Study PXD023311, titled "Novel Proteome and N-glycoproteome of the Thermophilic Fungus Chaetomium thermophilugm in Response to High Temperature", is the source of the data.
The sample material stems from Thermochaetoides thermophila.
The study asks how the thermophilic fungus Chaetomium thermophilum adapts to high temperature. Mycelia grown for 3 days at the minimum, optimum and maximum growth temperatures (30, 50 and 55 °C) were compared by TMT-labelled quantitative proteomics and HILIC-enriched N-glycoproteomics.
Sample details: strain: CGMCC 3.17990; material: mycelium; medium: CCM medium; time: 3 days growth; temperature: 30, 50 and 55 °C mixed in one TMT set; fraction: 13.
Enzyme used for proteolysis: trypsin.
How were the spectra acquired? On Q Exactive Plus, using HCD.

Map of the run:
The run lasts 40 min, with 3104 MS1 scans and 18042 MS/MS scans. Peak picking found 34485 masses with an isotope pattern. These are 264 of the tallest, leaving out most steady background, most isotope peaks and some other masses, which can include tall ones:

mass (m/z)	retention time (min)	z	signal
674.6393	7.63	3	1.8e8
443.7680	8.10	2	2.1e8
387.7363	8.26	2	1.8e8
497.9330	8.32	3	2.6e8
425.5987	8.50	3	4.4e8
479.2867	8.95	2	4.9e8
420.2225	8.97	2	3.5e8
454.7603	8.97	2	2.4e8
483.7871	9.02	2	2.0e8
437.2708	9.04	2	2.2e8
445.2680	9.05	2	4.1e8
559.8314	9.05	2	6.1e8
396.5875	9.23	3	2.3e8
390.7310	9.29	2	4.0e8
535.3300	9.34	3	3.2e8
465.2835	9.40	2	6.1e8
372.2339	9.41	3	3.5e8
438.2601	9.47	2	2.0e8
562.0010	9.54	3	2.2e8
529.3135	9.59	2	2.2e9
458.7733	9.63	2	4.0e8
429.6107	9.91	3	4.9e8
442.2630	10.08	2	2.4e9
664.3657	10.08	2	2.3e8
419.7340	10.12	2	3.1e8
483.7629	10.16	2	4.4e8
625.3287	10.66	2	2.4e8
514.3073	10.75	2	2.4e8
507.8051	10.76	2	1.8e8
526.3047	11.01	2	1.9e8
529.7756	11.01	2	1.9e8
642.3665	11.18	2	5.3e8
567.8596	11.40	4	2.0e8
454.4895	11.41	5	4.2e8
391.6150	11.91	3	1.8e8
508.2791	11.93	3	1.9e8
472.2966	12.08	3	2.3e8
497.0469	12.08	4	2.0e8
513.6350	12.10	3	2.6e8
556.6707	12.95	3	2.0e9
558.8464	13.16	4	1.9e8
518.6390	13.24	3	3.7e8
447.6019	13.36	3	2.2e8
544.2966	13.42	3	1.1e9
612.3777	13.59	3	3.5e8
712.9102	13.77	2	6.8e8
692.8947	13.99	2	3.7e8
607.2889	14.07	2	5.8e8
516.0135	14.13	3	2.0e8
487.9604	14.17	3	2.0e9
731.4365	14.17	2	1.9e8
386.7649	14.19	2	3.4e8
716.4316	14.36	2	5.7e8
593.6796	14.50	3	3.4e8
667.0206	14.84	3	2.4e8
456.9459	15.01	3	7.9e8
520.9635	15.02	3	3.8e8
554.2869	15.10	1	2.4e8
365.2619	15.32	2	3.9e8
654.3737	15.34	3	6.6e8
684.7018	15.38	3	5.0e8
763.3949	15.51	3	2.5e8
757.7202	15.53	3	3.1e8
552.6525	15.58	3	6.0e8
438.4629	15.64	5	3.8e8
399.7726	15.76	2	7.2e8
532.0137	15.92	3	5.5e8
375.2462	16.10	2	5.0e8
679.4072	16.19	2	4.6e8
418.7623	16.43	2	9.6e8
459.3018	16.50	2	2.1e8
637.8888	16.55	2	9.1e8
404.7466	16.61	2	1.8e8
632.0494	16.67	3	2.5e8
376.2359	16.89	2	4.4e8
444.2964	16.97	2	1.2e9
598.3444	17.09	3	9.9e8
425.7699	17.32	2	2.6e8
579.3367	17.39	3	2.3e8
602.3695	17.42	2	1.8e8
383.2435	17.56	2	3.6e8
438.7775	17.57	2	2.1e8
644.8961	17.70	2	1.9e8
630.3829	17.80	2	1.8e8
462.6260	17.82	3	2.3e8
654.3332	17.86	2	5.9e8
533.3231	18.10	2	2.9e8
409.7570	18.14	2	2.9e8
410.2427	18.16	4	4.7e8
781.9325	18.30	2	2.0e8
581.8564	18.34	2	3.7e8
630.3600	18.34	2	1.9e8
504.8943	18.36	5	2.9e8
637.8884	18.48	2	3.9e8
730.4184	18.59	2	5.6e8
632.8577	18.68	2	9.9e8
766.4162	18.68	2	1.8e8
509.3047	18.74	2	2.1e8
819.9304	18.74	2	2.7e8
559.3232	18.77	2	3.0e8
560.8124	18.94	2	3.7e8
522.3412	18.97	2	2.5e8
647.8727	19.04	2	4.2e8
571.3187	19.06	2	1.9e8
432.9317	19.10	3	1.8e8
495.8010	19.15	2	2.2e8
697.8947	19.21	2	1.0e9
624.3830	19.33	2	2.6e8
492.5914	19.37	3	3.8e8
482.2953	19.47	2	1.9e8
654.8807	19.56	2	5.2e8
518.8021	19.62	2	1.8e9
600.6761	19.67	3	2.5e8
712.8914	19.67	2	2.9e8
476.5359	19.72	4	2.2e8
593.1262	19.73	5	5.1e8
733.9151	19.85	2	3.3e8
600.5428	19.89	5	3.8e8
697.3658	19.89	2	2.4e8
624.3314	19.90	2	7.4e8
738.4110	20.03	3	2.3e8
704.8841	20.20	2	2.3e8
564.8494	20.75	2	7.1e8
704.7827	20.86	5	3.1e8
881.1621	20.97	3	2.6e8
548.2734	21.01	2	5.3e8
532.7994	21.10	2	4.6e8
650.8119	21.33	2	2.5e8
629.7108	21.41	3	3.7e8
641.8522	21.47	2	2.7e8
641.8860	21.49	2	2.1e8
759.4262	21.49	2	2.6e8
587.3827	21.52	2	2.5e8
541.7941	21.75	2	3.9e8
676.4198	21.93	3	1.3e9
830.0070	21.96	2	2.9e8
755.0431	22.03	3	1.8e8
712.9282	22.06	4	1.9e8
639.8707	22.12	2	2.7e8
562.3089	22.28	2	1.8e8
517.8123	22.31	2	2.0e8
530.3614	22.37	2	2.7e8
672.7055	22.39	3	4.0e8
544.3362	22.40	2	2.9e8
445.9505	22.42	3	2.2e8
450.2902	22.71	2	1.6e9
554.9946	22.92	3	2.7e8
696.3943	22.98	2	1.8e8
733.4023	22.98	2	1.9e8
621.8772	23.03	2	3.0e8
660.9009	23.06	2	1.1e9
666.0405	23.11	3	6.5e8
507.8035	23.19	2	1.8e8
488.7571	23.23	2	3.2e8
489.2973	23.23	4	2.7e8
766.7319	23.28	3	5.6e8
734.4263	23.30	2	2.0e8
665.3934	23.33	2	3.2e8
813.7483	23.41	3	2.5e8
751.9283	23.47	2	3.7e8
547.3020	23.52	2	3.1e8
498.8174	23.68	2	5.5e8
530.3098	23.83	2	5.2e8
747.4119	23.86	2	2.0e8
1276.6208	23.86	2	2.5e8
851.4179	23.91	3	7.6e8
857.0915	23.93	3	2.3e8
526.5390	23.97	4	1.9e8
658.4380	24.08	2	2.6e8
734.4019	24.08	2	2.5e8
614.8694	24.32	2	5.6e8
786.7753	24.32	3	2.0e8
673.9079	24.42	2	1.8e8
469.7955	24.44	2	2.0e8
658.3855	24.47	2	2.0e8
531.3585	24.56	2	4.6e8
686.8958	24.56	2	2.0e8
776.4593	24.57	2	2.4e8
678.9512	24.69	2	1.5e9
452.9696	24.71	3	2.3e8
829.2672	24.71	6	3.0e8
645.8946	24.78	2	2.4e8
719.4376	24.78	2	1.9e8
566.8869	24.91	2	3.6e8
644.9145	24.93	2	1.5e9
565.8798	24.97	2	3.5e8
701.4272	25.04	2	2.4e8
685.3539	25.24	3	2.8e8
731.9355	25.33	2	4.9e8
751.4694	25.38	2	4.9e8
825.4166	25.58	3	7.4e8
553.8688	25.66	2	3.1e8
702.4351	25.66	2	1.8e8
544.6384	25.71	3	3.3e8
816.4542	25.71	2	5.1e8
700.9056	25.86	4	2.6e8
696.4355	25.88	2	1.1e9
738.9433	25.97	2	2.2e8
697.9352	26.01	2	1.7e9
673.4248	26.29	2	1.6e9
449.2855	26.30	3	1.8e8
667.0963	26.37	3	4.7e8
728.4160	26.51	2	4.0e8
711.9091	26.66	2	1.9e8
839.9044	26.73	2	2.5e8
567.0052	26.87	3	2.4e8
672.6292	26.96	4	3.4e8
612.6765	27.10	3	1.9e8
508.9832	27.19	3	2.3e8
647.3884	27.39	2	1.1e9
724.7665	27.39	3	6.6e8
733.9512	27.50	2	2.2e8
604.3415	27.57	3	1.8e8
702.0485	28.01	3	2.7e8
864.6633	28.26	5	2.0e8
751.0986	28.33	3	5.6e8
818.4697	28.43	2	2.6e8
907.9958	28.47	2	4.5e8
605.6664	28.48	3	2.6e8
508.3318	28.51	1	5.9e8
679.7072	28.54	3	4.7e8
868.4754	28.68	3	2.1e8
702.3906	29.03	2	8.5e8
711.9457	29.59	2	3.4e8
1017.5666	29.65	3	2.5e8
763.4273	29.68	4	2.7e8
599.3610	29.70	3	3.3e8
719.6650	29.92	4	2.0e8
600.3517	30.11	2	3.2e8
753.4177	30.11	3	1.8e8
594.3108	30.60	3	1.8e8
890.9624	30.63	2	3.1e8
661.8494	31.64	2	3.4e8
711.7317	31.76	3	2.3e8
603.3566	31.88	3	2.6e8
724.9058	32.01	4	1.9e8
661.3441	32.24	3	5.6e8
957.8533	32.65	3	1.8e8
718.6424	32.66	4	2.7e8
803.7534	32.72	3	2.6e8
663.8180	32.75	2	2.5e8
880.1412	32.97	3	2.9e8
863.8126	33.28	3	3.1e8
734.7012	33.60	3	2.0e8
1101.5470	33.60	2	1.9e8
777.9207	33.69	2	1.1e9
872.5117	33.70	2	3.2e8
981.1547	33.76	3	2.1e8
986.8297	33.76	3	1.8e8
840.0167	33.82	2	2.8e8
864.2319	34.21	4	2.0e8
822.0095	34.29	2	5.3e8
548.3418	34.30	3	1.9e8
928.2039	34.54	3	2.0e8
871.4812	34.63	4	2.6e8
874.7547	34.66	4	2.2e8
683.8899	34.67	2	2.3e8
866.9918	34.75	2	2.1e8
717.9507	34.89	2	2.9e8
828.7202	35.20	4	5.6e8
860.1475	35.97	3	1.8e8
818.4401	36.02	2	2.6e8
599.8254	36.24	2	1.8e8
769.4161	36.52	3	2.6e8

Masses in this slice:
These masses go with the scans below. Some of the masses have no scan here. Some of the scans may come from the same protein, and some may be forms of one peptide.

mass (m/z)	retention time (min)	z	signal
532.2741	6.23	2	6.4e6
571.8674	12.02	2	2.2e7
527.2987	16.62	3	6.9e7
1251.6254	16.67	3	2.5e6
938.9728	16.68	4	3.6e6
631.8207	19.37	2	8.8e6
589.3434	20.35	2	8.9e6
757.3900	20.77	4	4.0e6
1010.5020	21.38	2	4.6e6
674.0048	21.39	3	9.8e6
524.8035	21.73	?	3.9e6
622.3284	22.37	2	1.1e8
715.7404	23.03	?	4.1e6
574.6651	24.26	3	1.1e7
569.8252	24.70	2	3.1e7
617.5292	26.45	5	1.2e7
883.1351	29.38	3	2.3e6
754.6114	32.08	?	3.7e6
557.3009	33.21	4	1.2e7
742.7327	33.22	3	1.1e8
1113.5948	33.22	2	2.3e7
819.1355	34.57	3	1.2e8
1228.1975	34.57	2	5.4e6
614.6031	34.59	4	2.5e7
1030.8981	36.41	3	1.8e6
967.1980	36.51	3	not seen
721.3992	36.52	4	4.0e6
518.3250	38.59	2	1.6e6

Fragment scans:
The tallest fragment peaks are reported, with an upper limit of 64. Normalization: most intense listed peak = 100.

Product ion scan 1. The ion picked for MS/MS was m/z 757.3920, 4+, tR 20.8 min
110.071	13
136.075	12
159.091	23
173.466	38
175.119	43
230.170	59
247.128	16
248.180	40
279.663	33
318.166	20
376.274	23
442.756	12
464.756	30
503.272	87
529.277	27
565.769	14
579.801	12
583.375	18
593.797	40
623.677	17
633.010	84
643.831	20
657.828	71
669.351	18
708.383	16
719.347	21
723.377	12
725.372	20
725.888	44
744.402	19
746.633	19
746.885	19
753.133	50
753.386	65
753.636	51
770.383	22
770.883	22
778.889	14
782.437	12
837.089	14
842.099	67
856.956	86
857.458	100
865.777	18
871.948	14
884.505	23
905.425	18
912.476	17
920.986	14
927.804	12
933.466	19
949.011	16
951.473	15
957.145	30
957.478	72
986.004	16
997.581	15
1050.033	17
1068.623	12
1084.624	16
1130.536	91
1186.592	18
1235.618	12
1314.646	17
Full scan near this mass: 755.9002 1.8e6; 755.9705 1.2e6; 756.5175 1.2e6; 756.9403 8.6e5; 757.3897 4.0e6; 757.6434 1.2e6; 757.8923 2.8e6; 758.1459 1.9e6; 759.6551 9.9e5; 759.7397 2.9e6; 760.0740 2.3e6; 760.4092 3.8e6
Assigned peaks: y1 (175.119) | y4 (503.272) | y6 (719.347) | y7 (905.425) | y9 (1130.536) | y9++ (565.769) | y10++ (744.402) | y12++ (856.956) | y13++ (920.986) | y15++ (1050.033) | b3++ (279.663) | b6++ (464.756) | b7++ (529.277) | b8 (1186.592) | b8++ (593.797) | b9 (1314.646) | b9++ (657.828) | b11++ (770.383) | b12++ (949.011) | b12+++ (633.010) | b17+++ (842.099) | b18+++ (865.777) | b19+++ (927.804) | y13-NH3++ (912.476) | b4-NH3 (669.351) | b5-NH3 (782.437) | prec-NH3++++ (753.133) | int(PQK[+229.1629]) (583.375) | imm(W) (159.091) | whole tag (230.170) | prec-NH3++++ iso1 (753.386) | prec-NH3++++ iso2 (753.636) | b11++ iso1 (770.883) | y12++ iso1 (857.458)
Candidate peptides:
- [+229.1629]-GRDQLEEEQPQK[+229.1629]PQWTDAWAR (prob. 99%)
Protein: Meiotically up-regulated protein Msb1/Mug8 domain-containing protein (CTHT_0057410, G0SCJ0, Chaetomium thermophilum)

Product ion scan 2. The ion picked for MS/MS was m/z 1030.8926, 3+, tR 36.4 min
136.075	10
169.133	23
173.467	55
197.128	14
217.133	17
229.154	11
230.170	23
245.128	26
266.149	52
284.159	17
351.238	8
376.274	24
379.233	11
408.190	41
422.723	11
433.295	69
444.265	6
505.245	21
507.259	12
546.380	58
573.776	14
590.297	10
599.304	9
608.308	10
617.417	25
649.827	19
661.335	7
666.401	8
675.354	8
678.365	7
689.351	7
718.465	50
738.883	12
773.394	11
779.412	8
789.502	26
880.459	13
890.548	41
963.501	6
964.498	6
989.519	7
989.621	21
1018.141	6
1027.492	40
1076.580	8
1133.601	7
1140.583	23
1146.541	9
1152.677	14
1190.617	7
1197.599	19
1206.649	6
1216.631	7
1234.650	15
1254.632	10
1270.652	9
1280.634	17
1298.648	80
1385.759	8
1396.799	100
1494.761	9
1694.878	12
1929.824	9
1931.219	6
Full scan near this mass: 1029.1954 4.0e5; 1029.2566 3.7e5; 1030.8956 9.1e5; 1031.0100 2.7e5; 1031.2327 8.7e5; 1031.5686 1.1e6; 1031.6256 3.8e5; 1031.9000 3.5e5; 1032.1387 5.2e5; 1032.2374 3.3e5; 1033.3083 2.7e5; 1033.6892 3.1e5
Assigned peaks: y1 (376.274) | y2 (433.295) | y3 (546.380) | y4 (617.417) | y5 (718.465) | y6 (789.502) | y7 (890.548) | y8 (989.621) | y9 (1152.677) | y11 (1396.799) | b2 (444.265) | b4 (678.365) | b5 (779.412) | b6 (880.459) | b7 (1027.492) | b8 (1140.583) | b9 (1197.599) | b10 (1298.648) | b12 (1494.761) | b14 (1694.878) | b7-CH4SO (963.501) | b8-CH4SO (1076.580) | b9-CH4SO (1133.601) | b10-CH4SO (1234.650) | b10-H2O (1280.634) | a10 (1270.652) | int(PV-CO) (169.133) | int(PV) (197.128) | int(PF-CO) (217.133) | int(PF) (245.128) | int(PVS-H2O) (266.149) | int(PVS) (284.159) | int(PFY) (408.190) | int(PFYV) (507.259) | int(PFYVT) (608.308) | imm(Y) (136.075) | whole tag (230.170) | b7-CH4SO iso1 (964.498)
Candidate peptides:
- [+229.1629]-VDFSTTM[+15.9949]LGTPVSIPFYVTATALGK[+229.1629] (prob. 99%)
Protein: L-lactate dehydrogenase (cytochrome) (CTHT_0032370, G0S561, Chaetomium thermophilum)

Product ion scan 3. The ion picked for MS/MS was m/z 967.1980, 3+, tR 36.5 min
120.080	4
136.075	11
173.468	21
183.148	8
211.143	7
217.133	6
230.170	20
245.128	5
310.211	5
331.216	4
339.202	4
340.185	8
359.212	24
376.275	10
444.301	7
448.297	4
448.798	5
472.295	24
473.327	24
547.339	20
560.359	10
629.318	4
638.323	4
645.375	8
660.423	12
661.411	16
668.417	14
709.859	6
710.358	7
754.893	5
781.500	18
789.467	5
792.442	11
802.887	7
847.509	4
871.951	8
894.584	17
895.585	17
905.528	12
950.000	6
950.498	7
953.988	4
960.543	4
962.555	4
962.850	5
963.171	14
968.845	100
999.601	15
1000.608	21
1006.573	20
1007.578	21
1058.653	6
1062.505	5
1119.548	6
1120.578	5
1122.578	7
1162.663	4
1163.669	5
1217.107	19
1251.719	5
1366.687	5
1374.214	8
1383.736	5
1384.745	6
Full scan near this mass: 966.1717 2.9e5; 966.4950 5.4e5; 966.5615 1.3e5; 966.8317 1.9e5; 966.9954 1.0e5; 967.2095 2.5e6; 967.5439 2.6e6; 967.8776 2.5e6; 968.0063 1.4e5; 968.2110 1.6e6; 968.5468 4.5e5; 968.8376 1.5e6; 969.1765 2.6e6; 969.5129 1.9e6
Assigned peaks: y1 (376.275) | y2 (473.327) | y3 (560.359) | y4 (661.411) | y5 (789.467) | y7 (999.601) | y8 (1162.663) | b4 (645.375) | b5 (792.442) | b6 (905.528) | b7 (1006.573) | int(PLQ) (339.202) | int(PLE) (340.185) | imm(F) (120.080) | imm(Y) (136.075) | whole tag (230.170) | y7 iso1 (1000.608) | b7 iso1 (1007.578) | y8 iso1 (1163.669)
Candidate peptides:
- [+229.1629]-SLSQFLTPFM[+15.9949]PLEYPLQTSPK[+229.1629] via the M+1 peak (prob. 99%)
Protein: Cholesterol oxidase (CTHT_0027980, G0S7F7, Chaetomium thermophilum)

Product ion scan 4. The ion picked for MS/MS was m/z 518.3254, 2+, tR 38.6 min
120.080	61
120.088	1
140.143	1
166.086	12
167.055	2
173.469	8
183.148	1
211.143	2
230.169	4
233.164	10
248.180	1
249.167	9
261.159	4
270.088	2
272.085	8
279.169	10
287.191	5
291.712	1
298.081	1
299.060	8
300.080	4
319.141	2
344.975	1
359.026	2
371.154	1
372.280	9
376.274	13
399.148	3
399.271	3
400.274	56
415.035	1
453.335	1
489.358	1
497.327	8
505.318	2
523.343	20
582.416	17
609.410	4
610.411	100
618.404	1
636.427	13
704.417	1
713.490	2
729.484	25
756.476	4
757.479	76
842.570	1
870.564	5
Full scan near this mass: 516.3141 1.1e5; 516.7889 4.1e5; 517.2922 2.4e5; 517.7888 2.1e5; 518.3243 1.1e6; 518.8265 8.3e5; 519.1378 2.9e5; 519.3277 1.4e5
Assigned peaks: y1 (166.086) | y2 (279.169) | b1 (287.191) | b2 (400.274) | b3 (497.327) | b4 (610.411) | b5 (757.479) | b6 (870.564) | y2-H2O (261.159) | a2 (372.280) | a4 (582.416) | a5 (729.484) | a6 (842.570) | int(IP-CO) (183.148) | int(IP) (211.143) | imm(F) (120.080) | whole tag (230.169)
Candidate peptides:
- [+229.1629]-GIPIFLF (prob. 99%)
Protein: Cholesterol oxidase (CTHT_0027980, G0S7F7, Chaetomium thermophilum)

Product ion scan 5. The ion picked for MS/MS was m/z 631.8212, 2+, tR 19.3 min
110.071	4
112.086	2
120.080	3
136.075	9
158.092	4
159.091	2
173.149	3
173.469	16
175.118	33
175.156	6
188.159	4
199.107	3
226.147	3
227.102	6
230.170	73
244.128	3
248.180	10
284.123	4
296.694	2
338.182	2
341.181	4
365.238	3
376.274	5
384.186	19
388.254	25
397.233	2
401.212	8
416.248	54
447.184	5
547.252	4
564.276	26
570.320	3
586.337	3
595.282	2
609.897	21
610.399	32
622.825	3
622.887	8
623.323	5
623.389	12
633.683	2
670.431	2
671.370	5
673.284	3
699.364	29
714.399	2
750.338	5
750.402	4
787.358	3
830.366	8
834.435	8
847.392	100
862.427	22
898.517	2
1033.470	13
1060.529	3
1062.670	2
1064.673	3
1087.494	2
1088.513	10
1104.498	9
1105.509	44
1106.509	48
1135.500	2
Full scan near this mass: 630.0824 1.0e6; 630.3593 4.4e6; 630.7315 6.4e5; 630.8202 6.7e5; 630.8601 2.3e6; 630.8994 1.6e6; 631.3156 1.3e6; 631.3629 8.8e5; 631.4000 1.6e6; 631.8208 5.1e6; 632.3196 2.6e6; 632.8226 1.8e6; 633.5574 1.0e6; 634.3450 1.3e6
Assigned peaks: y1 (175.118) | y3 (401.212) | y4 (564.276) | y6 (750.338) | y7 (847.392) | b1 (416.248) | b3 (570.320) | b4 (699.364) | b5 (862.427) | b7 (1088.513) | y1-NH3 (158.092) | y3-NH3 (384.186) | y4-NH3 (547.252) | y7-NH3 (830.366) | a1 (388.254) | a4 (671.370) | a5 (834.435) | a7 (1060.529) | int(PE-CO) (199.107) | int(PE) (227.102) | int(PGE) (284.123) | int(PGEY) (447.184) | int(PGEYPE) (673.284) | imm(R-NH3) (112.086) | imm(Y) (136.075) | imm(W) (159.091) | whole tag (230.170)
Candidate peptides:
- [+229.1629]-WPGEYPER (prob. 99%)
Protein: Cholesterol oxidase (CTHT_0027980, G0S7F7, Chaetomium thermophilum)

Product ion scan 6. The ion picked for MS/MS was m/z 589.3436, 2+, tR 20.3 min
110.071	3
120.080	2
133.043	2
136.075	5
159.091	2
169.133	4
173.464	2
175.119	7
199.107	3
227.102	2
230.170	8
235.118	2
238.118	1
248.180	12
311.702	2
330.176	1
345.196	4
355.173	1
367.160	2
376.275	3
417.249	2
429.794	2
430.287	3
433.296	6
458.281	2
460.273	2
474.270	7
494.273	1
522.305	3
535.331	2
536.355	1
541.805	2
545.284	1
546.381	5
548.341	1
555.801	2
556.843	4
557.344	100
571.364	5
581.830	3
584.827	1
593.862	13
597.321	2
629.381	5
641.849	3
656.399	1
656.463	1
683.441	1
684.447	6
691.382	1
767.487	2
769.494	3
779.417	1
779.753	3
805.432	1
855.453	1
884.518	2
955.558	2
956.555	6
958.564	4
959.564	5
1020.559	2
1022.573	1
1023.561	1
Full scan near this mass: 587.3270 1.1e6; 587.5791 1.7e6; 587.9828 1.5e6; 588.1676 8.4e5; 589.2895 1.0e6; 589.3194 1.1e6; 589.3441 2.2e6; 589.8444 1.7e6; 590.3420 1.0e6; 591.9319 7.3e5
Assigned peaks: y1 (175.119) | y7++ (417.249) | b1 (345.196) | b2 (458.281) | b3 (571.364) | b4 (684.447) | y3-NH3 (330.176) | y7-CH4SO (769.494) | b5-CH4SO (767.487) | a2 (430.287) | prec-CH4SO++ (557.344) | whole tag (230.170)
Candidate peptides:
- [+229.1629]-DILLM[+15.9949]TAR (prob. 90%)
Protein: Putative 37S ribosomal protein (CTHT_0066870, G0SGM5, Chaetomium thermophilum)

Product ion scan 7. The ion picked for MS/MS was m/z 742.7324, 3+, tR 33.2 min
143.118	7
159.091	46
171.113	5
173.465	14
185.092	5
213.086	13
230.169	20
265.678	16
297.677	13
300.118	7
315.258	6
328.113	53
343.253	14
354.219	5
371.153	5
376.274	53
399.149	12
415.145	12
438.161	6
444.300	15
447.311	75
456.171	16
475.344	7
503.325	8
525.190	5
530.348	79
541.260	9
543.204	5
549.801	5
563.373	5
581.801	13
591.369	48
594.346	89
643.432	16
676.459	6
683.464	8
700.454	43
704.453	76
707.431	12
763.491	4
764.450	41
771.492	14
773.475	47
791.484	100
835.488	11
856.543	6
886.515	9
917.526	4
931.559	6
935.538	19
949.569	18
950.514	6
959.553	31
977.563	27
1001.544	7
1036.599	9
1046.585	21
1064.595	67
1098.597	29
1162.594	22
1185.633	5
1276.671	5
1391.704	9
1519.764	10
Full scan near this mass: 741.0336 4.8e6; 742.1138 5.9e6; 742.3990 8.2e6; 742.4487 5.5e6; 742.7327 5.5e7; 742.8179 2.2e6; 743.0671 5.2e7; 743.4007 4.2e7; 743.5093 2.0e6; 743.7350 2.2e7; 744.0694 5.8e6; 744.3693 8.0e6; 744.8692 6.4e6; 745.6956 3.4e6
Assigned peaks: y1 (376.274) | y2 (447.311) | y3 (594.346) | y3++ (297.677) | y4 (707.431) | y4++ (354.219) | y5 (764.450) | y6 (835.488) | y7 (950.514) | y9 (1162.594) | y9++ (581.801) | b1 (343.253) | b2 (444.300) | b3 (591.369) | b4 (704.453) | b5 (791.484) | b6 (977.563) | b7 (1064.595) | b9 (1276.671) | b10 (1391.704) | b12 (1519.764) | y3-CH4SO (530.348) | y3-CH4SO++ (265.678) | y4-CH4SO (643.432) | y5-CH4SO (700.454) | y6-CH4SO (771.492) | y7-CH4SO (886.515) | y8-CH4SO (1001.544) | y9-CH4SO (1098.597) | y9-CH4SO++ (549.801) | y10-CH4SO (1185.633) | b5-H2O (773.475) | b6-H2O (959.553) | b7-H2O (1046.585) | a1 (315.258) | a3 (563.373) | a4 (676.459) | a5 (763.491) | a6 (949.569) | a7 (1036.599) | int(GI-CO) (143.118) | int(GI) (171.113) | int(SP) (185.092) | int(PD) (213.086) | int(SPD) (300.118) | int(PDD) (328.113) | int(PDDA) (399.149) | int(SPDD) (415.145) | int(PDDAG) (456.171) | imm(W) (159.091) | whole tag (230.169)
Candidate peptides:
- [+229.1629]-ITFLSWSPDDAGIM[+15.9949]AK[+229.1629] (prob. 99%)
Protein: Cofilin (CTHT_0006070, G0RYB2, Chaetomium thermophilum)

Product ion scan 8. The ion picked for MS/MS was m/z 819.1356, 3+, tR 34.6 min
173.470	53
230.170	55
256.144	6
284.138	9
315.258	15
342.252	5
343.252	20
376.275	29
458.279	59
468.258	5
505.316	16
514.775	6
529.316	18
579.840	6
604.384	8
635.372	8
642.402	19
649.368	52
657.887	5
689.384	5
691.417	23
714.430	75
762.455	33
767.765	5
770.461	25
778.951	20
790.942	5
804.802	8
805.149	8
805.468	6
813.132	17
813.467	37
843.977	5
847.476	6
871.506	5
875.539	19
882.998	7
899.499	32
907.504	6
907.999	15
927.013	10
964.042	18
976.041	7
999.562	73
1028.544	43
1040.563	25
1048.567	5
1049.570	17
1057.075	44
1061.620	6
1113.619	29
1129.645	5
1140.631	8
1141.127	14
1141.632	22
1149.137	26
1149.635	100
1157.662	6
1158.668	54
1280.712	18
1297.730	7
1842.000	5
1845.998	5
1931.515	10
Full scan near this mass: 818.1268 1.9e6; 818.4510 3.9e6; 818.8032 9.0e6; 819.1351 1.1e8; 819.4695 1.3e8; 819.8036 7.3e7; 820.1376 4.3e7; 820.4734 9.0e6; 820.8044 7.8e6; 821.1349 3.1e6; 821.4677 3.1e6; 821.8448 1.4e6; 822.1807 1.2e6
Assigned peaks: y1 (376.275) | y2 (505.316) | y3 (604.384) | y4 (691.417) | y5 (762.455) | y6 (875.539) | y7 (1061.620) | y8 (1158.668) | y8++ (579.840) | y9++ (657.887) | y10++ (714.430) | y11++ (778.951) | y13++ (907.504) | y14++ (964.042) | y15++ (999.562) | y16++ (1057.075) | b1 (343.252) | b2 (458.279) | b3 (529.316) | b4 (642.402) | b5 (770.461) | b6 (899.499) | b7 (1028.544) | b8 (1141.632) | b9 (1297.730) | b9++ (649.368) | b11++ (790.942) | b12++ (847.476) | b13++ (882.998) | b15++ (976.041) | b16++ (1040.563) | y16-NH3++ (1048.567) | b9-NH3 (1280.712) | b10-NH3++ (689.384) | a1 (315.258) | a6 (871.506) | prec-H2O+++ (813.132) | prec-NH3+++ (813.467) | int(PW-CO) (256.144) | int(PW) (284.138) | int(PWLA) (468.258) | whole tag (230.170)
Candidate peptides:
- [+229.1629]-LDALQEELRPWLASVEK[+229.1629] (prob. 99%)
Protein: methionine--tRNA ligase (CTHT_0026690, G0S6M0, Chaetomium thermophilum)

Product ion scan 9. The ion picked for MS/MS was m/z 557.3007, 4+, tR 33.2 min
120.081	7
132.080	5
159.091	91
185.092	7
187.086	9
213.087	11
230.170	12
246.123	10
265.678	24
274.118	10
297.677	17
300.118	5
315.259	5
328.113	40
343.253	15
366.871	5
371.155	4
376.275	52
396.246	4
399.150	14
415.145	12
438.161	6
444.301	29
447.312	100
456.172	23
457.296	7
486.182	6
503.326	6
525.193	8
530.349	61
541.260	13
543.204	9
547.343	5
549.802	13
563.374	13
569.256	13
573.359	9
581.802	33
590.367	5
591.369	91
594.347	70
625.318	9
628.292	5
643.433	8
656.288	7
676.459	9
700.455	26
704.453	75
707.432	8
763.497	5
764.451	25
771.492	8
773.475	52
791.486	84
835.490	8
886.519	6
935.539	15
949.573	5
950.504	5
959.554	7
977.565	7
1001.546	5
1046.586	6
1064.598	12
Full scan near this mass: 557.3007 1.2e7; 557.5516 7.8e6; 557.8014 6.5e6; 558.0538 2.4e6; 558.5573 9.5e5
Same neutral mass as scan 7, at another charge and at about the same time. Shared peaks include that scan's y1, y2, y3, y3++, y4, y5, y6 and y9++.
Assigned peaks: y1 (376.275) | y2 (447.312) | y3 (594.347) | y3++ (297.677) | y4 (707.432) | y5 (764.451) | y6 (835.490) | y9++ (581.802) | y10++ (625.318) | b1 (343.253) | b2 (444.301) | b3 (591.369) | b4 (704.453) | b5 (791.486) | b6 (977.565) | b7 (1064.598) | y3-CH4SO (530.349) | y3-CH4SO++ (265.678) | y4-CH4SO (643.433) | y5-CH4SO (700.455) | y6-CH4SO (771.492) | y7-CH4SO (886.519) | y8-CH4SO (1001.546) | y9-CH4SO++ (549.802) | b3-H2O (573.359) | b5-H2O (773.475) | b6-H2O (959.554) | b7-H2O (1046.586) | a1 (315.259) | a3 (563.374) | a4 (676.459) | a6 (949.573) | int(SP) (185.092) | int(PD) (213.087) | int(SW-CO) (246.123) | int(SW) (274.118) | int(SPD) (300.118) | int(PDD) (328.113) | int(PDDA) (399.150) | int(SPDD) (415.145) | int(PDDAG) (456.172) | int(PDDAGI) (569.256) | imm(F) (120.081) | imm(W) (159.091) | whole tag (230.170)
Candidate peptides:
- [+229.1629]-ITFLSWSPDDAGIM[+15.9949]AK[+229.1629] (prob. 99%)
Protein: Cofilin (CTHT_0006070, G0RYB2, Chaetomium thermophilum)

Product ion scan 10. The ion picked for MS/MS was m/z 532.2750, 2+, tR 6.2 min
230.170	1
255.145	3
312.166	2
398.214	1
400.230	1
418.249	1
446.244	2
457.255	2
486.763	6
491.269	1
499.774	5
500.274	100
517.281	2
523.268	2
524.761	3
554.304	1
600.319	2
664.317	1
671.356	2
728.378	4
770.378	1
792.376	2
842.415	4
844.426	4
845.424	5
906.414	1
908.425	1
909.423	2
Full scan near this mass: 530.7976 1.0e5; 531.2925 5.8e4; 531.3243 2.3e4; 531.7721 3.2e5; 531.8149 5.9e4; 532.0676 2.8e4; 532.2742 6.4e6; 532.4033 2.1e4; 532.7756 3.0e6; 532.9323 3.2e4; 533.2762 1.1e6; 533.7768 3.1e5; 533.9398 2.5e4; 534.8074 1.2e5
Assigned peaks: y4 (400.230) | b2 (446.244) | b3 (517.281) | b4 (664.317) | b6 (792.376) | y2-NH3 (255.145) | y3-NH3 (312.166) | y6-CH4SO (554.304) | b4-CH4SO (600.319) | b5-CH4SO (671.356) | b6-CH4SO (728.378) | a2 (418.249) | prec-CH4SO++ (500.274) | prec-H2O++ (523.268) | whole tag (230.170)
Candidate peptides:
- [+229.1629]-SEAM[+15.9949]AGPR (prob. 90%)
Protein: NADH-ubiquinone oxidoreductase-like protein (CTHT_0026400, G0S6J1, Chaetomium thermophilum)

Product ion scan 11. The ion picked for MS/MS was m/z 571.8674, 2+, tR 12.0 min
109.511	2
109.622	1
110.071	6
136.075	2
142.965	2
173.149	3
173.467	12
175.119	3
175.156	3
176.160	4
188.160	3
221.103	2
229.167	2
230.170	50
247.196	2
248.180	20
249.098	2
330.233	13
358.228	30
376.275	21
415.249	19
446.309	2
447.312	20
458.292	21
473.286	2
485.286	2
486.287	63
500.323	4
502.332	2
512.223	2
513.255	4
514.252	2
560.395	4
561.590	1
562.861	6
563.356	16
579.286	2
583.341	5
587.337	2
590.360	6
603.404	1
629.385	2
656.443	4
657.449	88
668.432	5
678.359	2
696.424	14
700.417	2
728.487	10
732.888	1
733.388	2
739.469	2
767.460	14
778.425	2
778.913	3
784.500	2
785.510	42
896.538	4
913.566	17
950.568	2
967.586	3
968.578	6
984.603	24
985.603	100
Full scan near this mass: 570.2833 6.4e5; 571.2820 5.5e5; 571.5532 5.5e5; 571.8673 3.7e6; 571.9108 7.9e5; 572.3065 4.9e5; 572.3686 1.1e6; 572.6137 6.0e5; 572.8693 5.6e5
Assigned peaks: y1 (376.275) | y2 (447.312) | y3 (560.395) | y4 (657.449) | y5 (728.487) | y6 (785.510) | b1 (358.228) | b2 (415.249) | b3 (486.287) | b4 (583.341) | b5 (696.424) | b6 (767.460) | a1 (330.233) | a3 (458.292) | a5 (668.432) | a6 (739.469) | prec-H2O++ (562.861) | prec-NH3++ (563.356) | whole tag (230.170)
Candidate peptides:
- [+229.1629]-QGAPIAK[+229.1629] (prob. 99%)
Protein: Cholesterol oxidase (CTHT_0027980, G0S7F7, Chaetomium thermophilum)

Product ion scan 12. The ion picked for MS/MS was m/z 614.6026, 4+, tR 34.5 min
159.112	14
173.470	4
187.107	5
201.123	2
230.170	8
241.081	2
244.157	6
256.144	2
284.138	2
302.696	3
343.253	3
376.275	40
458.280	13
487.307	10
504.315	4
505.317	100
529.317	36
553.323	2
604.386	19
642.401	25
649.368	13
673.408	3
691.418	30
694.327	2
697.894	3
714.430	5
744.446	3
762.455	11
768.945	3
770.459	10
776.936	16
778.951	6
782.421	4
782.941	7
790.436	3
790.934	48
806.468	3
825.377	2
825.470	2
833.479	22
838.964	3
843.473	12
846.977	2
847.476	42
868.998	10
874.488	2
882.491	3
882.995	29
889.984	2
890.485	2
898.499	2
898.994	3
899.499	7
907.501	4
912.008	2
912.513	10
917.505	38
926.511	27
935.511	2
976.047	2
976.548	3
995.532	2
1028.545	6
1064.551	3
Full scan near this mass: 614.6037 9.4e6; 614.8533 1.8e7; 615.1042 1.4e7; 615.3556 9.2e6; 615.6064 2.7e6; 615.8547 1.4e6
Same neutral mass as scan 8, in a different charge state and at about the same time. Shared peaks include that scan's y1, y2, y3, y4, y5, y10++, y11++ and y13++.
Assigned peaks: y1 (376.275) | y2 (505.317) | y3 (604.386) | y3++ (302.696) | y4 (691.418) | y5 (762.455) | y10++ (714.430) | y11++ (778.951) | y12++ (843.473) | y13++ (907.501) | b1 (343.253) | b2 (458.280) | b3 (529.317) | b4 (642.401) | b5 (770.459) | b6 (899.499) | b7 (1028.545) | b9++ (649.368) | b10++ (697.894) | b11++ (790.934) | b12++ (847.476) | b13++ (882.995) | b14++ (926.511) | b15++ (976.047) | y2-H2O (487.307) | y2-H2O++ (244.157) | y4-H2O (673.408) | y5-H2O (744.446) | y13-H2O++ (898.499) | y13-NH3++ (898.994) | b11-NH3++ (782.421) | b12-NH3++ (838.964) | b13-NH3++ (874.488) | b14-H2O++ (917.505) | int(SV-CO) (159.112) | int(SV) (187.107) | int(PW-CO) (256.144) | int(PW) (284.138) | int(LRPW) (553.323) | whole tag (230.170) | b15++ iso1 (976.548)
Candidate peptides:
- [+229.1629]-LDALQEELRPWLASVEK[+229.1629] (prob. 99%)
Protein: methionine--tRNA ligase (CTHT_0026690, G0S6M0, Chaetomium thermophilum)

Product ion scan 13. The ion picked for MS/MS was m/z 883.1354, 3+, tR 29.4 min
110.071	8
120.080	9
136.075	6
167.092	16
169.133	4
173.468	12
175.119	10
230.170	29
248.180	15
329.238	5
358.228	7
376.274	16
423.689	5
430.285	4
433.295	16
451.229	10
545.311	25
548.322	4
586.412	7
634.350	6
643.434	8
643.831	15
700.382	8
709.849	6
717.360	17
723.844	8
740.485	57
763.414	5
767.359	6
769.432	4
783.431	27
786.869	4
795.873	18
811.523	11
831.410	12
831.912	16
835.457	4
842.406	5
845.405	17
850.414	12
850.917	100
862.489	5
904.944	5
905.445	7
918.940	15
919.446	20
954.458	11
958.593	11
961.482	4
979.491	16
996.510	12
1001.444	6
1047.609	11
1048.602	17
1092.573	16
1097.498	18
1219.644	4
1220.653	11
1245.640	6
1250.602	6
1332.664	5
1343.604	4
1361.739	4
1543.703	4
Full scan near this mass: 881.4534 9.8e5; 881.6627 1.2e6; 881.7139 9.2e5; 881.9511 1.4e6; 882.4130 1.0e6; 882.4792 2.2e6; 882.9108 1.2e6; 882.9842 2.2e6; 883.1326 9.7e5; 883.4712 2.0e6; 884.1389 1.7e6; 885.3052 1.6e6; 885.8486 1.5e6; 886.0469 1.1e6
Assigned peaks: y1 (376.274) | y3 (586.412) | y4 (643.434) | y5 (740.485) | y6 (811.523) | y7 (958.593) | y11 (1361.739) | b2 (430.285) | b3 (545.311) | b5 (763.414) | b7 (979.491) | b8 (1092.573) | b9++ (643.831) | b10++ (723.844) | b11++ (767.359) | b12++ (795.873) | b13++ (845.405) | b14++ (918.940) | b15++ (954.458) | b7-H2O (961.482) | b12-H2O++ (786.869) | imm(H) (110.071) | imm(F) (120.080) | whole tag (230.170) | b14++ iso1 (919.446)
Candidate peptides:
- [+229.1629]-SLDAFSELH[+57.0215]C[+57.0215]SGVFAPGPLK[+229.1629] (prob. 90%)
Protein: Cholesterol oxidase (CTHT_0027980, G0S7F7, Chaetomium thermophilum)

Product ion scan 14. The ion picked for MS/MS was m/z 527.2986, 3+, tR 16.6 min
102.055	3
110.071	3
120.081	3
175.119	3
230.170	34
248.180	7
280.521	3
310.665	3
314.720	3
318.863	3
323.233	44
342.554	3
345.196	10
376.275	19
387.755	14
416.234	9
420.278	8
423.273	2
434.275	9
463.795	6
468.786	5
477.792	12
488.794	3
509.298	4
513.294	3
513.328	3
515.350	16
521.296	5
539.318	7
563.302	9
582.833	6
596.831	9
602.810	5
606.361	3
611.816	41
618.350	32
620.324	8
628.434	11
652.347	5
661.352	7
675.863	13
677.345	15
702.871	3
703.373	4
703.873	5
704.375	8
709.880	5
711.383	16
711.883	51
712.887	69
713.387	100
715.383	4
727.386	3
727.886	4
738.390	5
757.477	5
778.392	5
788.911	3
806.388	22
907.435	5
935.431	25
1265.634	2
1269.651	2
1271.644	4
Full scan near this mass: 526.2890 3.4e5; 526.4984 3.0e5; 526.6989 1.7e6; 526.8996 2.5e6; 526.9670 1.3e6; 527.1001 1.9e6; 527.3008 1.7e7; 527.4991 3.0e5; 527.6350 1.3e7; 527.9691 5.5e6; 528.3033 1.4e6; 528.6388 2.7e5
Assigned peaks: y1 (376.275) | y3++ (323.233) | y4++ (387.755) | y7++ (509.298) | y8++ (582.833) | y9++ (618.350) | b1 (345.196) | b2 (416.234) | b3 (563.302) | b4 (620.324) | b5 (677.345) | b6 (806.388) | b7 (935.431) | b9++ (602.810) | y2-NH3 (515.350) | y3-NH3 (628.434) | y3-NH3++ (314.720) | y4-NH3 (757.477) | a6 (778.392) | a7 (907.435) | prec-H2O+++ (521.296) | imm(E) (102.055) | imm(F) (120.081) | whole tag (230.170)
Candidate peptides:
- [+229.1629]-DAFGGEELRK[+229.1629] (prob. 99%)
Protein: methionine--tRNA ligase (CTHT_0026690, G0S6M0, Chaetomium thermophilum)

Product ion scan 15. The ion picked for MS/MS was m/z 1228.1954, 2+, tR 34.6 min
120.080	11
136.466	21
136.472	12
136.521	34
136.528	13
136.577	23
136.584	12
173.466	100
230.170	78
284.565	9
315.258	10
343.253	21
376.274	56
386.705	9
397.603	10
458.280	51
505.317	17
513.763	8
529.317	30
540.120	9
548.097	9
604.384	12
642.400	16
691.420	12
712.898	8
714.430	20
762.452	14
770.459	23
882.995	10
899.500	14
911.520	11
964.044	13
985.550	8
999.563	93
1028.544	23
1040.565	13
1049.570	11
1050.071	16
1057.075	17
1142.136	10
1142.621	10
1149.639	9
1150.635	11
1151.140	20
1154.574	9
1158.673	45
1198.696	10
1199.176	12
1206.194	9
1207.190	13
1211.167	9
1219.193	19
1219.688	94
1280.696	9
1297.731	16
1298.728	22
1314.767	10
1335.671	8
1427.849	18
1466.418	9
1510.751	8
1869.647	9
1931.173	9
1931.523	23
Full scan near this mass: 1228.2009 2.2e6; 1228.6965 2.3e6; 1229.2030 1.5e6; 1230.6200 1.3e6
Same neutral mass as scan 12, in a different charge state and at about the same time. The peaks in common include that scan's b7, b13++, y1, y2, y3, y4, y5 and y10++.
Assigned peaks: y1 (376.274) | y2 (505.317) | y3 (604.384) | y4 (691.420) | y5 (762.452) | y8 (1158.673) | y9 (1314.767) | y10 (1427.849) | y10++ (714.430) | y14++ (964.044) | y15++ (999.563) | y16++ (1057.075) | b1 (343.253) | b2 (458.280) | b3 (529.317) | b4 (642.400) | b5 (770.459) | b6 (899.500) | b7 (1028.544) | b9 (1297.731) | b13++ (882.995) | b16++ (1040.565) | b9-NH3 (1280.696) | a1 (315.258) | prec-H2O++ (1219.193) | prec-NH3++ (1219.688) | whole tag (230.170) | b9 iso1 (1298.728)
Candidate peptides:
- [+229.1629]-LDALQEELRPWLASVEK[+229.1629] (prob. 99%)
Protein: methionine--tRNA ligase (CTHT_0026690, G0S6M0, Chaetomium thermophilum)

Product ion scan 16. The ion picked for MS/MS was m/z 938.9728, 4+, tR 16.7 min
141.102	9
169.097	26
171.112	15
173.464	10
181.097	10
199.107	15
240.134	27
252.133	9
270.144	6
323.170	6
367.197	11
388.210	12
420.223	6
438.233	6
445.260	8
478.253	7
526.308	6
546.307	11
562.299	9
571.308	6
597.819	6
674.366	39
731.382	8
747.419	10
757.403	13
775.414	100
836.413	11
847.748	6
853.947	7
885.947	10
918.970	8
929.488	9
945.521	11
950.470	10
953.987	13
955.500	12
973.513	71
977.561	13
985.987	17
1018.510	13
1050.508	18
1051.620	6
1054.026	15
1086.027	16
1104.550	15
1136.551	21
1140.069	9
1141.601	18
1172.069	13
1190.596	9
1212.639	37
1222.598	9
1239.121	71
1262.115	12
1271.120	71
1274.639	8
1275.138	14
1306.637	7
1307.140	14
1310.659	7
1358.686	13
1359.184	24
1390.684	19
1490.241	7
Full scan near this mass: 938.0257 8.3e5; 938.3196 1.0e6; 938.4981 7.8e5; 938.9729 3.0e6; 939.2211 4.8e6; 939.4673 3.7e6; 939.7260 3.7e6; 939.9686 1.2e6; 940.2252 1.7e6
Assigned peaks: y16++ (836.413) | y17++ (885.947) | y18++ (950.470) | y19++ (985.987) | y20++ (1050.508) | y21++ (1086.027) | y22++ (1136.551) | y23++ (1172.069) | y24++ (1222.598) | y25++ (1271.120) | y25+++ (847.748) | y26++ (1306.637) | y28++ (1390.684) | b2 (445.260) | b3 (546.307) | b4 (674.366) | b5 (775.414) | b7 (973.513) | b9 (1141.601) | b10 (1212.639) | y17-CH4SO++ (853.947) | y19-CH4SO++ (953.987) | y20-CH4SO++ (1018.510) | y21-CH4SO++ (1054.026) | y22-CH4SO++ (1104.550) | y23-CH4SO++ (1140.069) | y24-CH4SO++ (1190.596) | y25-CH4SO++ (1239.121) | y25-H2O++ (1262.115) | y26-CH4SO++ (1274.639) | y28-CH4SO++ (1358.686) | b5-H2O (757.403) | b7-H2O (955.500) | a5 (747.419) | a7 (945.521) | int(PA-CO) (141.102) | int(PA) (169.097) | int(VA) (171.112) | int(TP-H2O) (181.097) | int(TP) (199.107) | int(PAA) (240.134) | int(TPA-H2O) (252.133) | int(TPA) (270.144) | int(PTPA) (367.197) | int(PTPAA) (438.233) | y26-CH4SO++ iso1 (1275.138) | y26++ iso1 (1307.140) | y28-CH4SO++ iso1 (1359.184)
Candidate peptides:
- [+229.1629]-SQTQTPTPAAPTATAEAEVAETGRPASAVM[+15.9949]QAPNR (prob. 90%)
Protein: NADH-ubiquinone oxidoreductase-like protein (CTHT_0026400, G0S6J1, Chaetomium thermophilum)

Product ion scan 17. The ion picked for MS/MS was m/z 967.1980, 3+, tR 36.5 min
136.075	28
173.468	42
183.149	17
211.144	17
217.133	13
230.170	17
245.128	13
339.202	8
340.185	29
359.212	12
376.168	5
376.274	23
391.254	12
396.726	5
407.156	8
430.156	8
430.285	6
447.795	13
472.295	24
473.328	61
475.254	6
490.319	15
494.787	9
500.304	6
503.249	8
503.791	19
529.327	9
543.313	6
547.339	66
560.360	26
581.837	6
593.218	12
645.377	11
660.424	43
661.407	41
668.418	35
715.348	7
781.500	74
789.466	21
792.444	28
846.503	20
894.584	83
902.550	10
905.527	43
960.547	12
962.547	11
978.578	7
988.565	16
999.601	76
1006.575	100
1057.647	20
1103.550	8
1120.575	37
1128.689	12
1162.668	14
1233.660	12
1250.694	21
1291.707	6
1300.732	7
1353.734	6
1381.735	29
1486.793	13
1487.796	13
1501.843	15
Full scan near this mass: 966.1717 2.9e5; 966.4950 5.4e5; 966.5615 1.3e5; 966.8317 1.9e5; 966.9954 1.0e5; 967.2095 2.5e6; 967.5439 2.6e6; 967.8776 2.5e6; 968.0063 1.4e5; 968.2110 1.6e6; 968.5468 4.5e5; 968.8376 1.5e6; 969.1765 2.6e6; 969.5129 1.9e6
Assigned peaks: y1 (376.274) | y2 (473.328) | y3 (560.360) | y4 (661.407) | y5 (789.466) | y6 (902.550) | y7 (999.601) | y7++ (500.304) | y8 (1162.668) | y8++ (581.837) | y9 (1291.707) | y11 (1501.843) | b2 (430.285) | b4 (645.377) | b5 (792.444) | b6 (905.527) | b7 (1006.575) | b9 (1250.694) | b7-H2O (988.565) | b9-NH3 (1233.660) | a7 (978.578) | int(PL-CO) (183.149) | int(PL) (211.144) | int(PF-CO) (217.133) | int(PF) (245.128) | int(PLQ) (339.202) | int(PLE) (340.185) | int(PLEY) (503.249) | imm(Y) (136.075) | whole tag (230.170)
Candidate peptides:
- [+229.1629]-SLSQFLTPFM[+15.9949]PLEYPLQTSPK[+229.1629] via the M+1 peak (prob. 99%)
Protein: Cholesterol oxidase (CTHT_0027980, G0S7F7, Chaetomium thermophilum)

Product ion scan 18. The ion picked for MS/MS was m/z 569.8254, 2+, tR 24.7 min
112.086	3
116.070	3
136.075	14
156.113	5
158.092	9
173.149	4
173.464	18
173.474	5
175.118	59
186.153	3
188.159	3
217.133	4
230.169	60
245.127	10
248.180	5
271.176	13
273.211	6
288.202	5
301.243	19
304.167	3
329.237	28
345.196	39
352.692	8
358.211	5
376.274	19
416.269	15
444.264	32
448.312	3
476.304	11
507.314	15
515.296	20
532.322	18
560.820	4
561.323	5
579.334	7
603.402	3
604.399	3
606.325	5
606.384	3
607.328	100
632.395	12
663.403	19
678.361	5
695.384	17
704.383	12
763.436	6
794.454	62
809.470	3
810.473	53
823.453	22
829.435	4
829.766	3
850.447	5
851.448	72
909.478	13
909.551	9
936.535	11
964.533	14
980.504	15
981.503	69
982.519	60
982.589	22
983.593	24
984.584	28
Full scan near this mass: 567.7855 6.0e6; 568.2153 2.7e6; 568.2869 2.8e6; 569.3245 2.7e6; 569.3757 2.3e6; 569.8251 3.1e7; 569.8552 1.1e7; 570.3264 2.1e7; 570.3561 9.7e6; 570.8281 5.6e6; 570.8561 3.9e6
Assigned peaks: y1 (175.118) | y2 (288.202) | y4 (532.322) | y5 (695.384) | y6 (794.454) | b1 (345.196) | b2 (444.264) | b3 (607.328) | b4 (704.383) | b5 (851.448) | b6 (964.533) | y1-NH3 (158.092) | y2-NH3 (271.176) | y4-NH3 (515.296) | y5-NH3 (678.361) | a2 (416.269) | a3 (579.334) | a5 (823.453) | a6 (936.535) | prec-H2O++ (560.820) | int(PF-CO) (217.133) | int(PF) (245.127) | int(PFI) (358.211) | imm(R-NH3) (112.086) | imm(Y) (136.075) | whole tag (230.169) | prec-H2O++ iso1 (561.323)
Candidate peptides:
- [+229.1629]-DVYPFIR (prob. 90%)
Protein: Cholesterol oxidase (CTHT_0027980, G0S7F7, Chaetomium thermophilum)

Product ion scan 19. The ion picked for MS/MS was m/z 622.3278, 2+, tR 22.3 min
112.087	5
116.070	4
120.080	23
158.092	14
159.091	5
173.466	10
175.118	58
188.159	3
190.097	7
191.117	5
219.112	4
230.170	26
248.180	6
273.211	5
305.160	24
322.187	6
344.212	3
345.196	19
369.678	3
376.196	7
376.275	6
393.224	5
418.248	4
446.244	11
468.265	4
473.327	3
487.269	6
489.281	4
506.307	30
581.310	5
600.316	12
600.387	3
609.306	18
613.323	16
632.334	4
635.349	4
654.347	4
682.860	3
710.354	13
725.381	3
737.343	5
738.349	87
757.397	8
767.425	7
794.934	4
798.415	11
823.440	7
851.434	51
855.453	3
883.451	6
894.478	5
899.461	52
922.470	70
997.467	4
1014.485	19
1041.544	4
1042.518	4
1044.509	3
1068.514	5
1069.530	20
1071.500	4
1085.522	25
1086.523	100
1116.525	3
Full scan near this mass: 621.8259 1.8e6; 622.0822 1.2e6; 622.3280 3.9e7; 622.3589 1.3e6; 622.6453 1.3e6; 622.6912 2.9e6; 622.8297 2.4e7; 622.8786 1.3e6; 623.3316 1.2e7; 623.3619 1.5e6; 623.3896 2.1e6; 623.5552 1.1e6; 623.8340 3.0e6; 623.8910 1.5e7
Assigned peaks: y1 (175.118) | y2 (322.187) | y3 (393.224) | y4 (506.307) | y5 (635.349) | y6 (798.415) | y7 (899.461) | b1 (345.196) | b2 (446.244) | b3 (609.306) | b4 (738.349) | b5 (851.434) | b6 (922.470) | b7 (1069.530) | y1-NH3 (158.092) | y2-NH3 (305.160) | y3-NH3 (376.196) | y4-NH3 (489.281) | a2 (418.248) | a3 (581.310) | a4 (710.354) | a5 (823.440) | a6 (894.478) | a7 (1041.544) | prec-H2O++ (613.323) | int(AF-CO) (191.117) | int(AF) (219.112) | imm(R-NH3) (112.087) | imm(F) (120.080) | whole tag (230.170)
Candidate peptides:
- [+229.1629]-DTYELAFR (prob. 99%)
Protein: Cholesterol oxidase (CTHT_0027980, G0S7F7, Chaetomium thermophilum)

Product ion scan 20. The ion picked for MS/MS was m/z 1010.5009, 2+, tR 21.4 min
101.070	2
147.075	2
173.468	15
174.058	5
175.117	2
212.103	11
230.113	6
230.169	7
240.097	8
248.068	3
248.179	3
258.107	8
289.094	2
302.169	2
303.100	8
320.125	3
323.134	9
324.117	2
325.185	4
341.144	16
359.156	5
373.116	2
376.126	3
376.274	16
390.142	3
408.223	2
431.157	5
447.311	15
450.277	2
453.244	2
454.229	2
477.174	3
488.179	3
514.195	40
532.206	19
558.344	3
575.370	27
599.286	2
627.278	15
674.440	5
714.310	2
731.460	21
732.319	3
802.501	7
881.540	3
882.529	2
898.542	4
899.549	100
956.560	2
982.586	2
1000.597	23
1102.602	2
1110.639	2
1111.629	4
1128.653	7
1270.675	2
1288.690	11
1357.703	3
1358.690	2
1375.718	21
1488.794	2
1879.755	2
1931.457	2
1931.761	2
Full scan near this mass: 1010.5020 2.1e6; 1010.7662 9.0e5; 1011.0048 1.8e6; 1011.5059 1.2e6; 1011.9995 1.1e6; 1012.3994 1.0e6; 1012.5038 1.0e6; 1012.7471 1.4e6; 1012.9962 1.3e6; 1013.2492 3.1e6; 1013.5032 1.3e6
Assigned peaks: y1 (376.274) | y2 (447.311) | y3 (575.370) | y4 (674.440) | y5 (731.460) | y6 (802.501) | y7 (899.549) | y8 (1000.597) | y9 (1128.653) | y10 (1288.690) | y11 (1375.718) | y12 (1488.794) | b1 (174.058) | b2 (303.100) | b3 (431.157) | b4 (532.206) | b6 (732.319) | y3-NH3 (558.344) | y7-NH3 (882.529) | y8-H2O (982.586) | y9-H2O (1110.639) | y9-NH3 (1111.629) | y10-H2O (1270.675) | y11-H2O (1357.703) | y11-NH3 (1358.690) | b4-H2O (514.195) | b5-H2O (627.278) | b6-H2O (714.310) | int(QT-H2O) (212.103) | int(QT) (230.113) | int(EQ-H2O) (240.097) | int(SC[+57.0215]) (248.068) | int(EQ) (258.107) | int(C[+57.0215]Q) (289.094) | int(TLS) (302.169) | int(PAGV) (325.185) | int(EQT-H2O) (341.144) | int(EQT) (359.156) | int(SC[+57.0215]Q) (376.126) | int(C[+57.0215]QT) (390.142) | int(PAGVQ) (453.244) | int(SC[+57.0215]QT) (477.174) | imm(Q) (101.070) | whole tag (230.169)
Candidate peptides:
- [+42.0106]-MEQTLSC[+57.0215]QTPAGVQAK[+229.1629] (prob. 99%)
Protein: Cholesterol oxidase (CTHT_0027980, G0S7F7, Chaetomium thermophilum)

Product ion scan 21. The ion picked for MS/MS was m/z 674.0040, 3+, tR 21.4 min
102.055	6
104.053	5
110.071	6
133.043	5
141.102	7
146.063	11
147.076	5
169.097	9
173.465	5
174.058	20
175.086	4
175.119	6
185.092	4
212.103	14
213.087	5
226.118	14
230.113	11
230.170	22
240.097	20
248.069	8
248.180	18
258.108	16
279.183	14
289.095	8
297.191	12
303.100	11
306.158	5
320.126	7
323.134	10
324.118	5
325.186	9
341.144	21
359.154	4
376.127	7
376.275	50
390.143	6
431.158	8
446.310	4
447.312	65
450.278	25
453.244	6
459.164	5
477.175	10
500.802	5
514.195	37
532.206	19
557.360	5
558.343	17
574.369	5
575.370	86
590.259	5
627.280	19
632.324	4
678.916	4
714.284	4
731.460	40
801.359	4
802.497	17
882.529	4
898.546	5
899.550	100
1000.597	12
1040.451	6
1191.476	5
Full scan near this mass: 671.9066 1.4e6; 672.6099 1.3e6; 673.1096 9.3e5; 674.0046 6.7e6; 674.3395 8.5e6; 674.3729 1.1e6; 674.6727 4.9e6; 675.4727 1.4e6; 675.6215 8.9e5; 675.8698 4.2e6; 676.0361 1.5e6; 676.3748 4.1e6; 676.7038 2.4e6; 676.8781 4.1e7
The same neutral mass as scan 20, in a different charge state and at about the same time. The peaks in common include that scan's b4, y1, y2, y3, y5, y6, y7 and y8.
Assigned peaks: y1 (376.275) | y2 (447.312) | y3 (575.370) | y5 (731.460) | y6 (802.497) | y7 (899.550) | y7++ (450.278) | y8 (1000.597) | y8++ (500.802) | b1 (174.058) | b2 (303.100) | b3 (431.158) | b4 (532.206) | y3-H2O (557.360) | y3-NH3 (558.343) | y7-NH3 (882.529) | b4-H2O (514.195) | b5-H2O (627.280) | a1 (146.063) | int(PA-CO) (141.102) | int(PA) (169.097) | int(QT-H2O) (212.103) | int(PAG) (226.118) | int(QT) (230.113) | int(EQ-H2O) (240.097) | int(SC[+57.0215]) (248.069) | int(EQ) (258.108) | int(C[+57.0215]Q) (289.095) | int(PAGV) (325.186) | int(EQT-H2O) (341.144) | int(EQT) (359.154) | int(SC[+57.0215]Q) (376.127) | int(C[+57.0215]QT) (390.143) | int(PAGVQ) (453.244) | int(SC[+57.0215]QT) (477.175) | imm(E) (102.055) | imm(M) (104.053) | imm(C(cam)) (133.043) | whole tag (230.170)
Candidate peptides:
- [+42.0106]-MEQTLSC[+57.0215]QTPAGVQAK[+229.1629] (prob. 99%)
Protein: Cholesterol oxidase (CTHT_0027980, G0S7F7, Chaetomium thermophilum)

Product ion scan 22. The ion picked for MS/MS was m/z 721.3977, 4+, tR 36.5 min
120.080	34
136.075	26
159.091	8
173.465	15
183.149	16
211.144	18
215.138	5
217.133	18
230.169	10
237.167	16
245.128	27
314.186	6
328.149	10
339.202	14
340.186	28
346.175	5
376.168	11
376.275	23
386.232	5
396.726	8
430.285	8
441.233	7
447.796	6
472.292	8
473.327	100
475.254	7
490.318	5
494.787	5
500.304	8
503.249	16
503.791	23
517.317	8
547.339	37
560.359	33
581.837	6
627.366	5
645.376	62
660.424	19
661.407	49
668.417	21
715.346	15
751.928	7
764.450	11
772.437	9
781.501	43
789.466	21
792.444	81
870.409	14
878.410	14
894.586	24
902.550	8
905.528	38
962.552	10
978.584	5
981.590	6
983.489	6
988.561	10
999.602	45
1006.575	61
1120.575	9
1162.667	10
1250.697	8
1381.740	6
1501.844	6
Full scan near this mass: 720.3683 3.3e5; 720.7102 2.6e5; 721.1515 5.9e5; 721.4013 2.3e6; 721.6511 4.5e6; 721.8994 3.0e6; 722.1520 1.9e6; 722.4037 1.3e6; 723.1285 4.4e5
Assigned peaks: y1 (376.275) | y2 (473.327) | y2++ (237.167) | y3 (560.359) | y4 (661.407) | y5 (789.466) | y6 (902.550) | y7 (999.602) | y7++ (500.304) | y8 (1162.667) | y8++ (581.837) | y11 (1501.844) | b2 (430.285) | b3 (517.317) | b4 (645.376) | b5 (792.444) | b6 (905.528) | b7 (1006.575) | b9 (1250.697) | b10 (1381.740) | y5-NH3 (772.437) | y5-H2O++ (386.232) | y7-H2O (981.590) | b4-H2O (627.366) | b7-H2O (988.561) | a5 (764.450) | a7 (978.584) | int(PL-CO) (183.149) | int(PL) (211.144) | int(LT) (215.138) | int(PF-CO) (217.133) | int(PF) (245.128) | int(PLQ) (339.202) | int(PLE) (340.186) | int(TPF) (346.175) | int(PFM) (376.168) | int(PLEY) (503.249) | int(PFMPLE) (715.346) | imm(F) (120.080) | imm(Y) (136.075) | whole tag (230.169)
Candidate peptides:
- [+229.1629]-SLSQFLTPFMPLEYPLQTSPK[+229.1629] (prob. 99%)
Protein: Cholesterol oxidase (CTHT_0027980, G0S7F7, Chaetomium thermophilum)
Looks chimeric with: [+229.1629]-EIPVLIYAGDADYIC[+57.0215]NWLGNK[+229.1629], 4+, precursor 721.38. Ions: y2 (490.318) | y3 (547.339) | y4 (660.424) | b4 (668.417) | b5 (781.501) | b6 (894.586) | y7 (1120.575)

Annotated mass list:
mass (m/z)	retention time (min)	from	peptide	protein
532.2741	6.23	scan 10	[+229.1629]-SEAM[+15.9949]AGPR	NADH-ubiquinone oxidoreductase-like protein (G0S6J1)
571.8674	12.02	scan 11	[+229.1629]-QGAPIAK[+229.1629]	Cholesterol oxidase (G0S7F7)
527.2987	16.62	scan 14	[+229.1629]-DAFGGEELRK[+229.1629]	methionine--tRNA ligase (G0S6M0)
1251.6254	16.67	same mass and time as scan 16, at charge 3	[+229.1629]-SQTQTPTPAAPTATAEAEVAETGRPASAVM[+15.9949]QAPNR	NADH-ubiquinone oxidoreductase-like protein (G0S6J1)
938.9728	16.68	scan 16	[+229.1629]-SQTQTPTPAAPTATAEAEVAETGRPASAVM[+15.9949]QAPNR	NADH-ubiquinone oxidoreductase-like protein (G0S6J1)
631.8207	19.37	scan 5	[+229.1629]-WPGEYPER	Cholesterol oxidase (G0S7F7)
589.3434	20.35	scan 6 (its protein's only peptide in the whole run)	[+229.1629]-DILLM[+15.9949]TAR	Putative 37S ribosomal protein (G0SGM5) (rests on one peptide)
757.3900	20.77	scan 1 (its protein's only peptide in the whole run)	[+229.1629]-GRDQLEEEQPQK[+229.1629]PQWTDAWAR	Meiotically up-regulated protein Msb1/Mug8 domain-containing protein (G0SCJ0) (rests on one peptide)
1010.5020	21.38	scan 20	[+42.0106]-MEQTLSC[+57.0215]QTPAGVQAK[+229.1629]	Cholesterol oxidase (G0S7F7)
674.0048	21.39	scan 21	[+42.0106]-MEQTLSC[+57.0215]QTPAGVQAK[+229.1629]	Cholesterol oxidase (G0S7F7)
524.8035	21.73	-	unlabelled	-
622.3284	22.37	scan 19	[+229.1629]-DTYELAFR	Cholesterol oxidase (G0S7F7)
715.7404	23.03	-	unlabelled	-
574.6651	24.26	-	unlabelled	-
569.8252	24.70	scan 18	[+229.1629]-DVYPFIR	Cholesterol oxidase (G0S7F7)
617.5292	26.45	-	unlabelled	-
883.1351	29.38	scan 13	[+229.1629]-SLDAFSELH[+57.0215]C[+57.0215]SGVFAPGPLK[+229.1629]	Cholesterol oxidase (G0S7F7)
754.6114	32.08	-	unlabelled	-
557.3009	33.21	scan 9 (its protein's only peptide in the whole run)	[+229.1629]-ITFLSWSPDDAGIM[+15.9949]AK[+229.1629]	Cofilin (G0RYB2) (rests on one peptide)
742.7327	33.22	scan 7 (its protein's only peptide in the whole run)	[+229.1629]-ITFLSWSPDDAGIM[+15.9949]AK[+229.1629]	Cofilin (G0RYB2) (rests on one peptide)
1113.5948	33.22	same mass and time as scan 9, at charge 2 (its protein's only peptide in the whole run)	[+229.1629]-ITFLSWSPDDAGIM[+15.9949]AK[+229.1629]	Cofilin (G0RYB2) (rests on one peptide)
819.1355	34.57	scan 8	[+229.1629]-LDALQEELRPWLASVEK[+229.1629]	methionine--tRNA ligase (G0S6M0)
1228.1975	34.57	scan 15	[+229.1629]-LDALQEELRPWLASVEK[+229.1629]	methionine--tRNA ligase (G0S6M0)
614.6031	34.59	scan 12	[+229.1629]-LDALQEELRPWLASVEK[+229.1629]	methionine--tRNA ligase (G0S6M0)
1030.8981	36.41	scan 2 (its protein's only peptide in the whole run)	[+229.1629]-VDFSTTM[+15.9949]LGTPVSIPFYVTATALGK[+229.1629]	L-lactate dehydrogenase (cytochrome) (G0S561) (rests on one peptide)
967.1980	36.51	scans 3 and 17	[+229.1629]-SLSQFLTPFM[+15.9949]PLEYPLQTSPK[+229.1629] via the M+1 peak	Cholesterol oxidase (G0S7F7)
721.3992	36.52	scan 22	[+229.1629]-SLSQFLTPFMPLEYPLQTSPK[+229.1629]	Cholesterol oxidase (G0S7F7)
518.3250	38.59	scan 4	[+229.1629]-GIPIFLF	Cholesterol oxidase (G0S7F7)

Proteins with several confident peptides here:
- Scans 3, 4, 5, 11, 13, 17, 18, 19, 20, 21 and 22: 8 peptides of Cholesterol oxidase (CTHT_0027980, G0S7F7, Chaetomium thermophilum). These scans cover residues 1-16, 155-182, 766-773, 905-911, 953-973, 1269-1275 and 1326-1332 of its 1364 residues.
- Scans 8, 12, 14 and 15: 2 peptides of methionine--tRNA ligase (CTHT_0026690, G0S6M0, Chaetomium thermophilum). These scans cover residues 221-237 and 597-606 of its 676 residues.
- Scans 10 and 16: 2 peptides of NADH-ubiquinone oxidoreductase-like protein (CTHT_0026400, G0S6J1, Chaetomium thermophilum). These scans cover residues 30-64 and 76-83 of its 178 residues.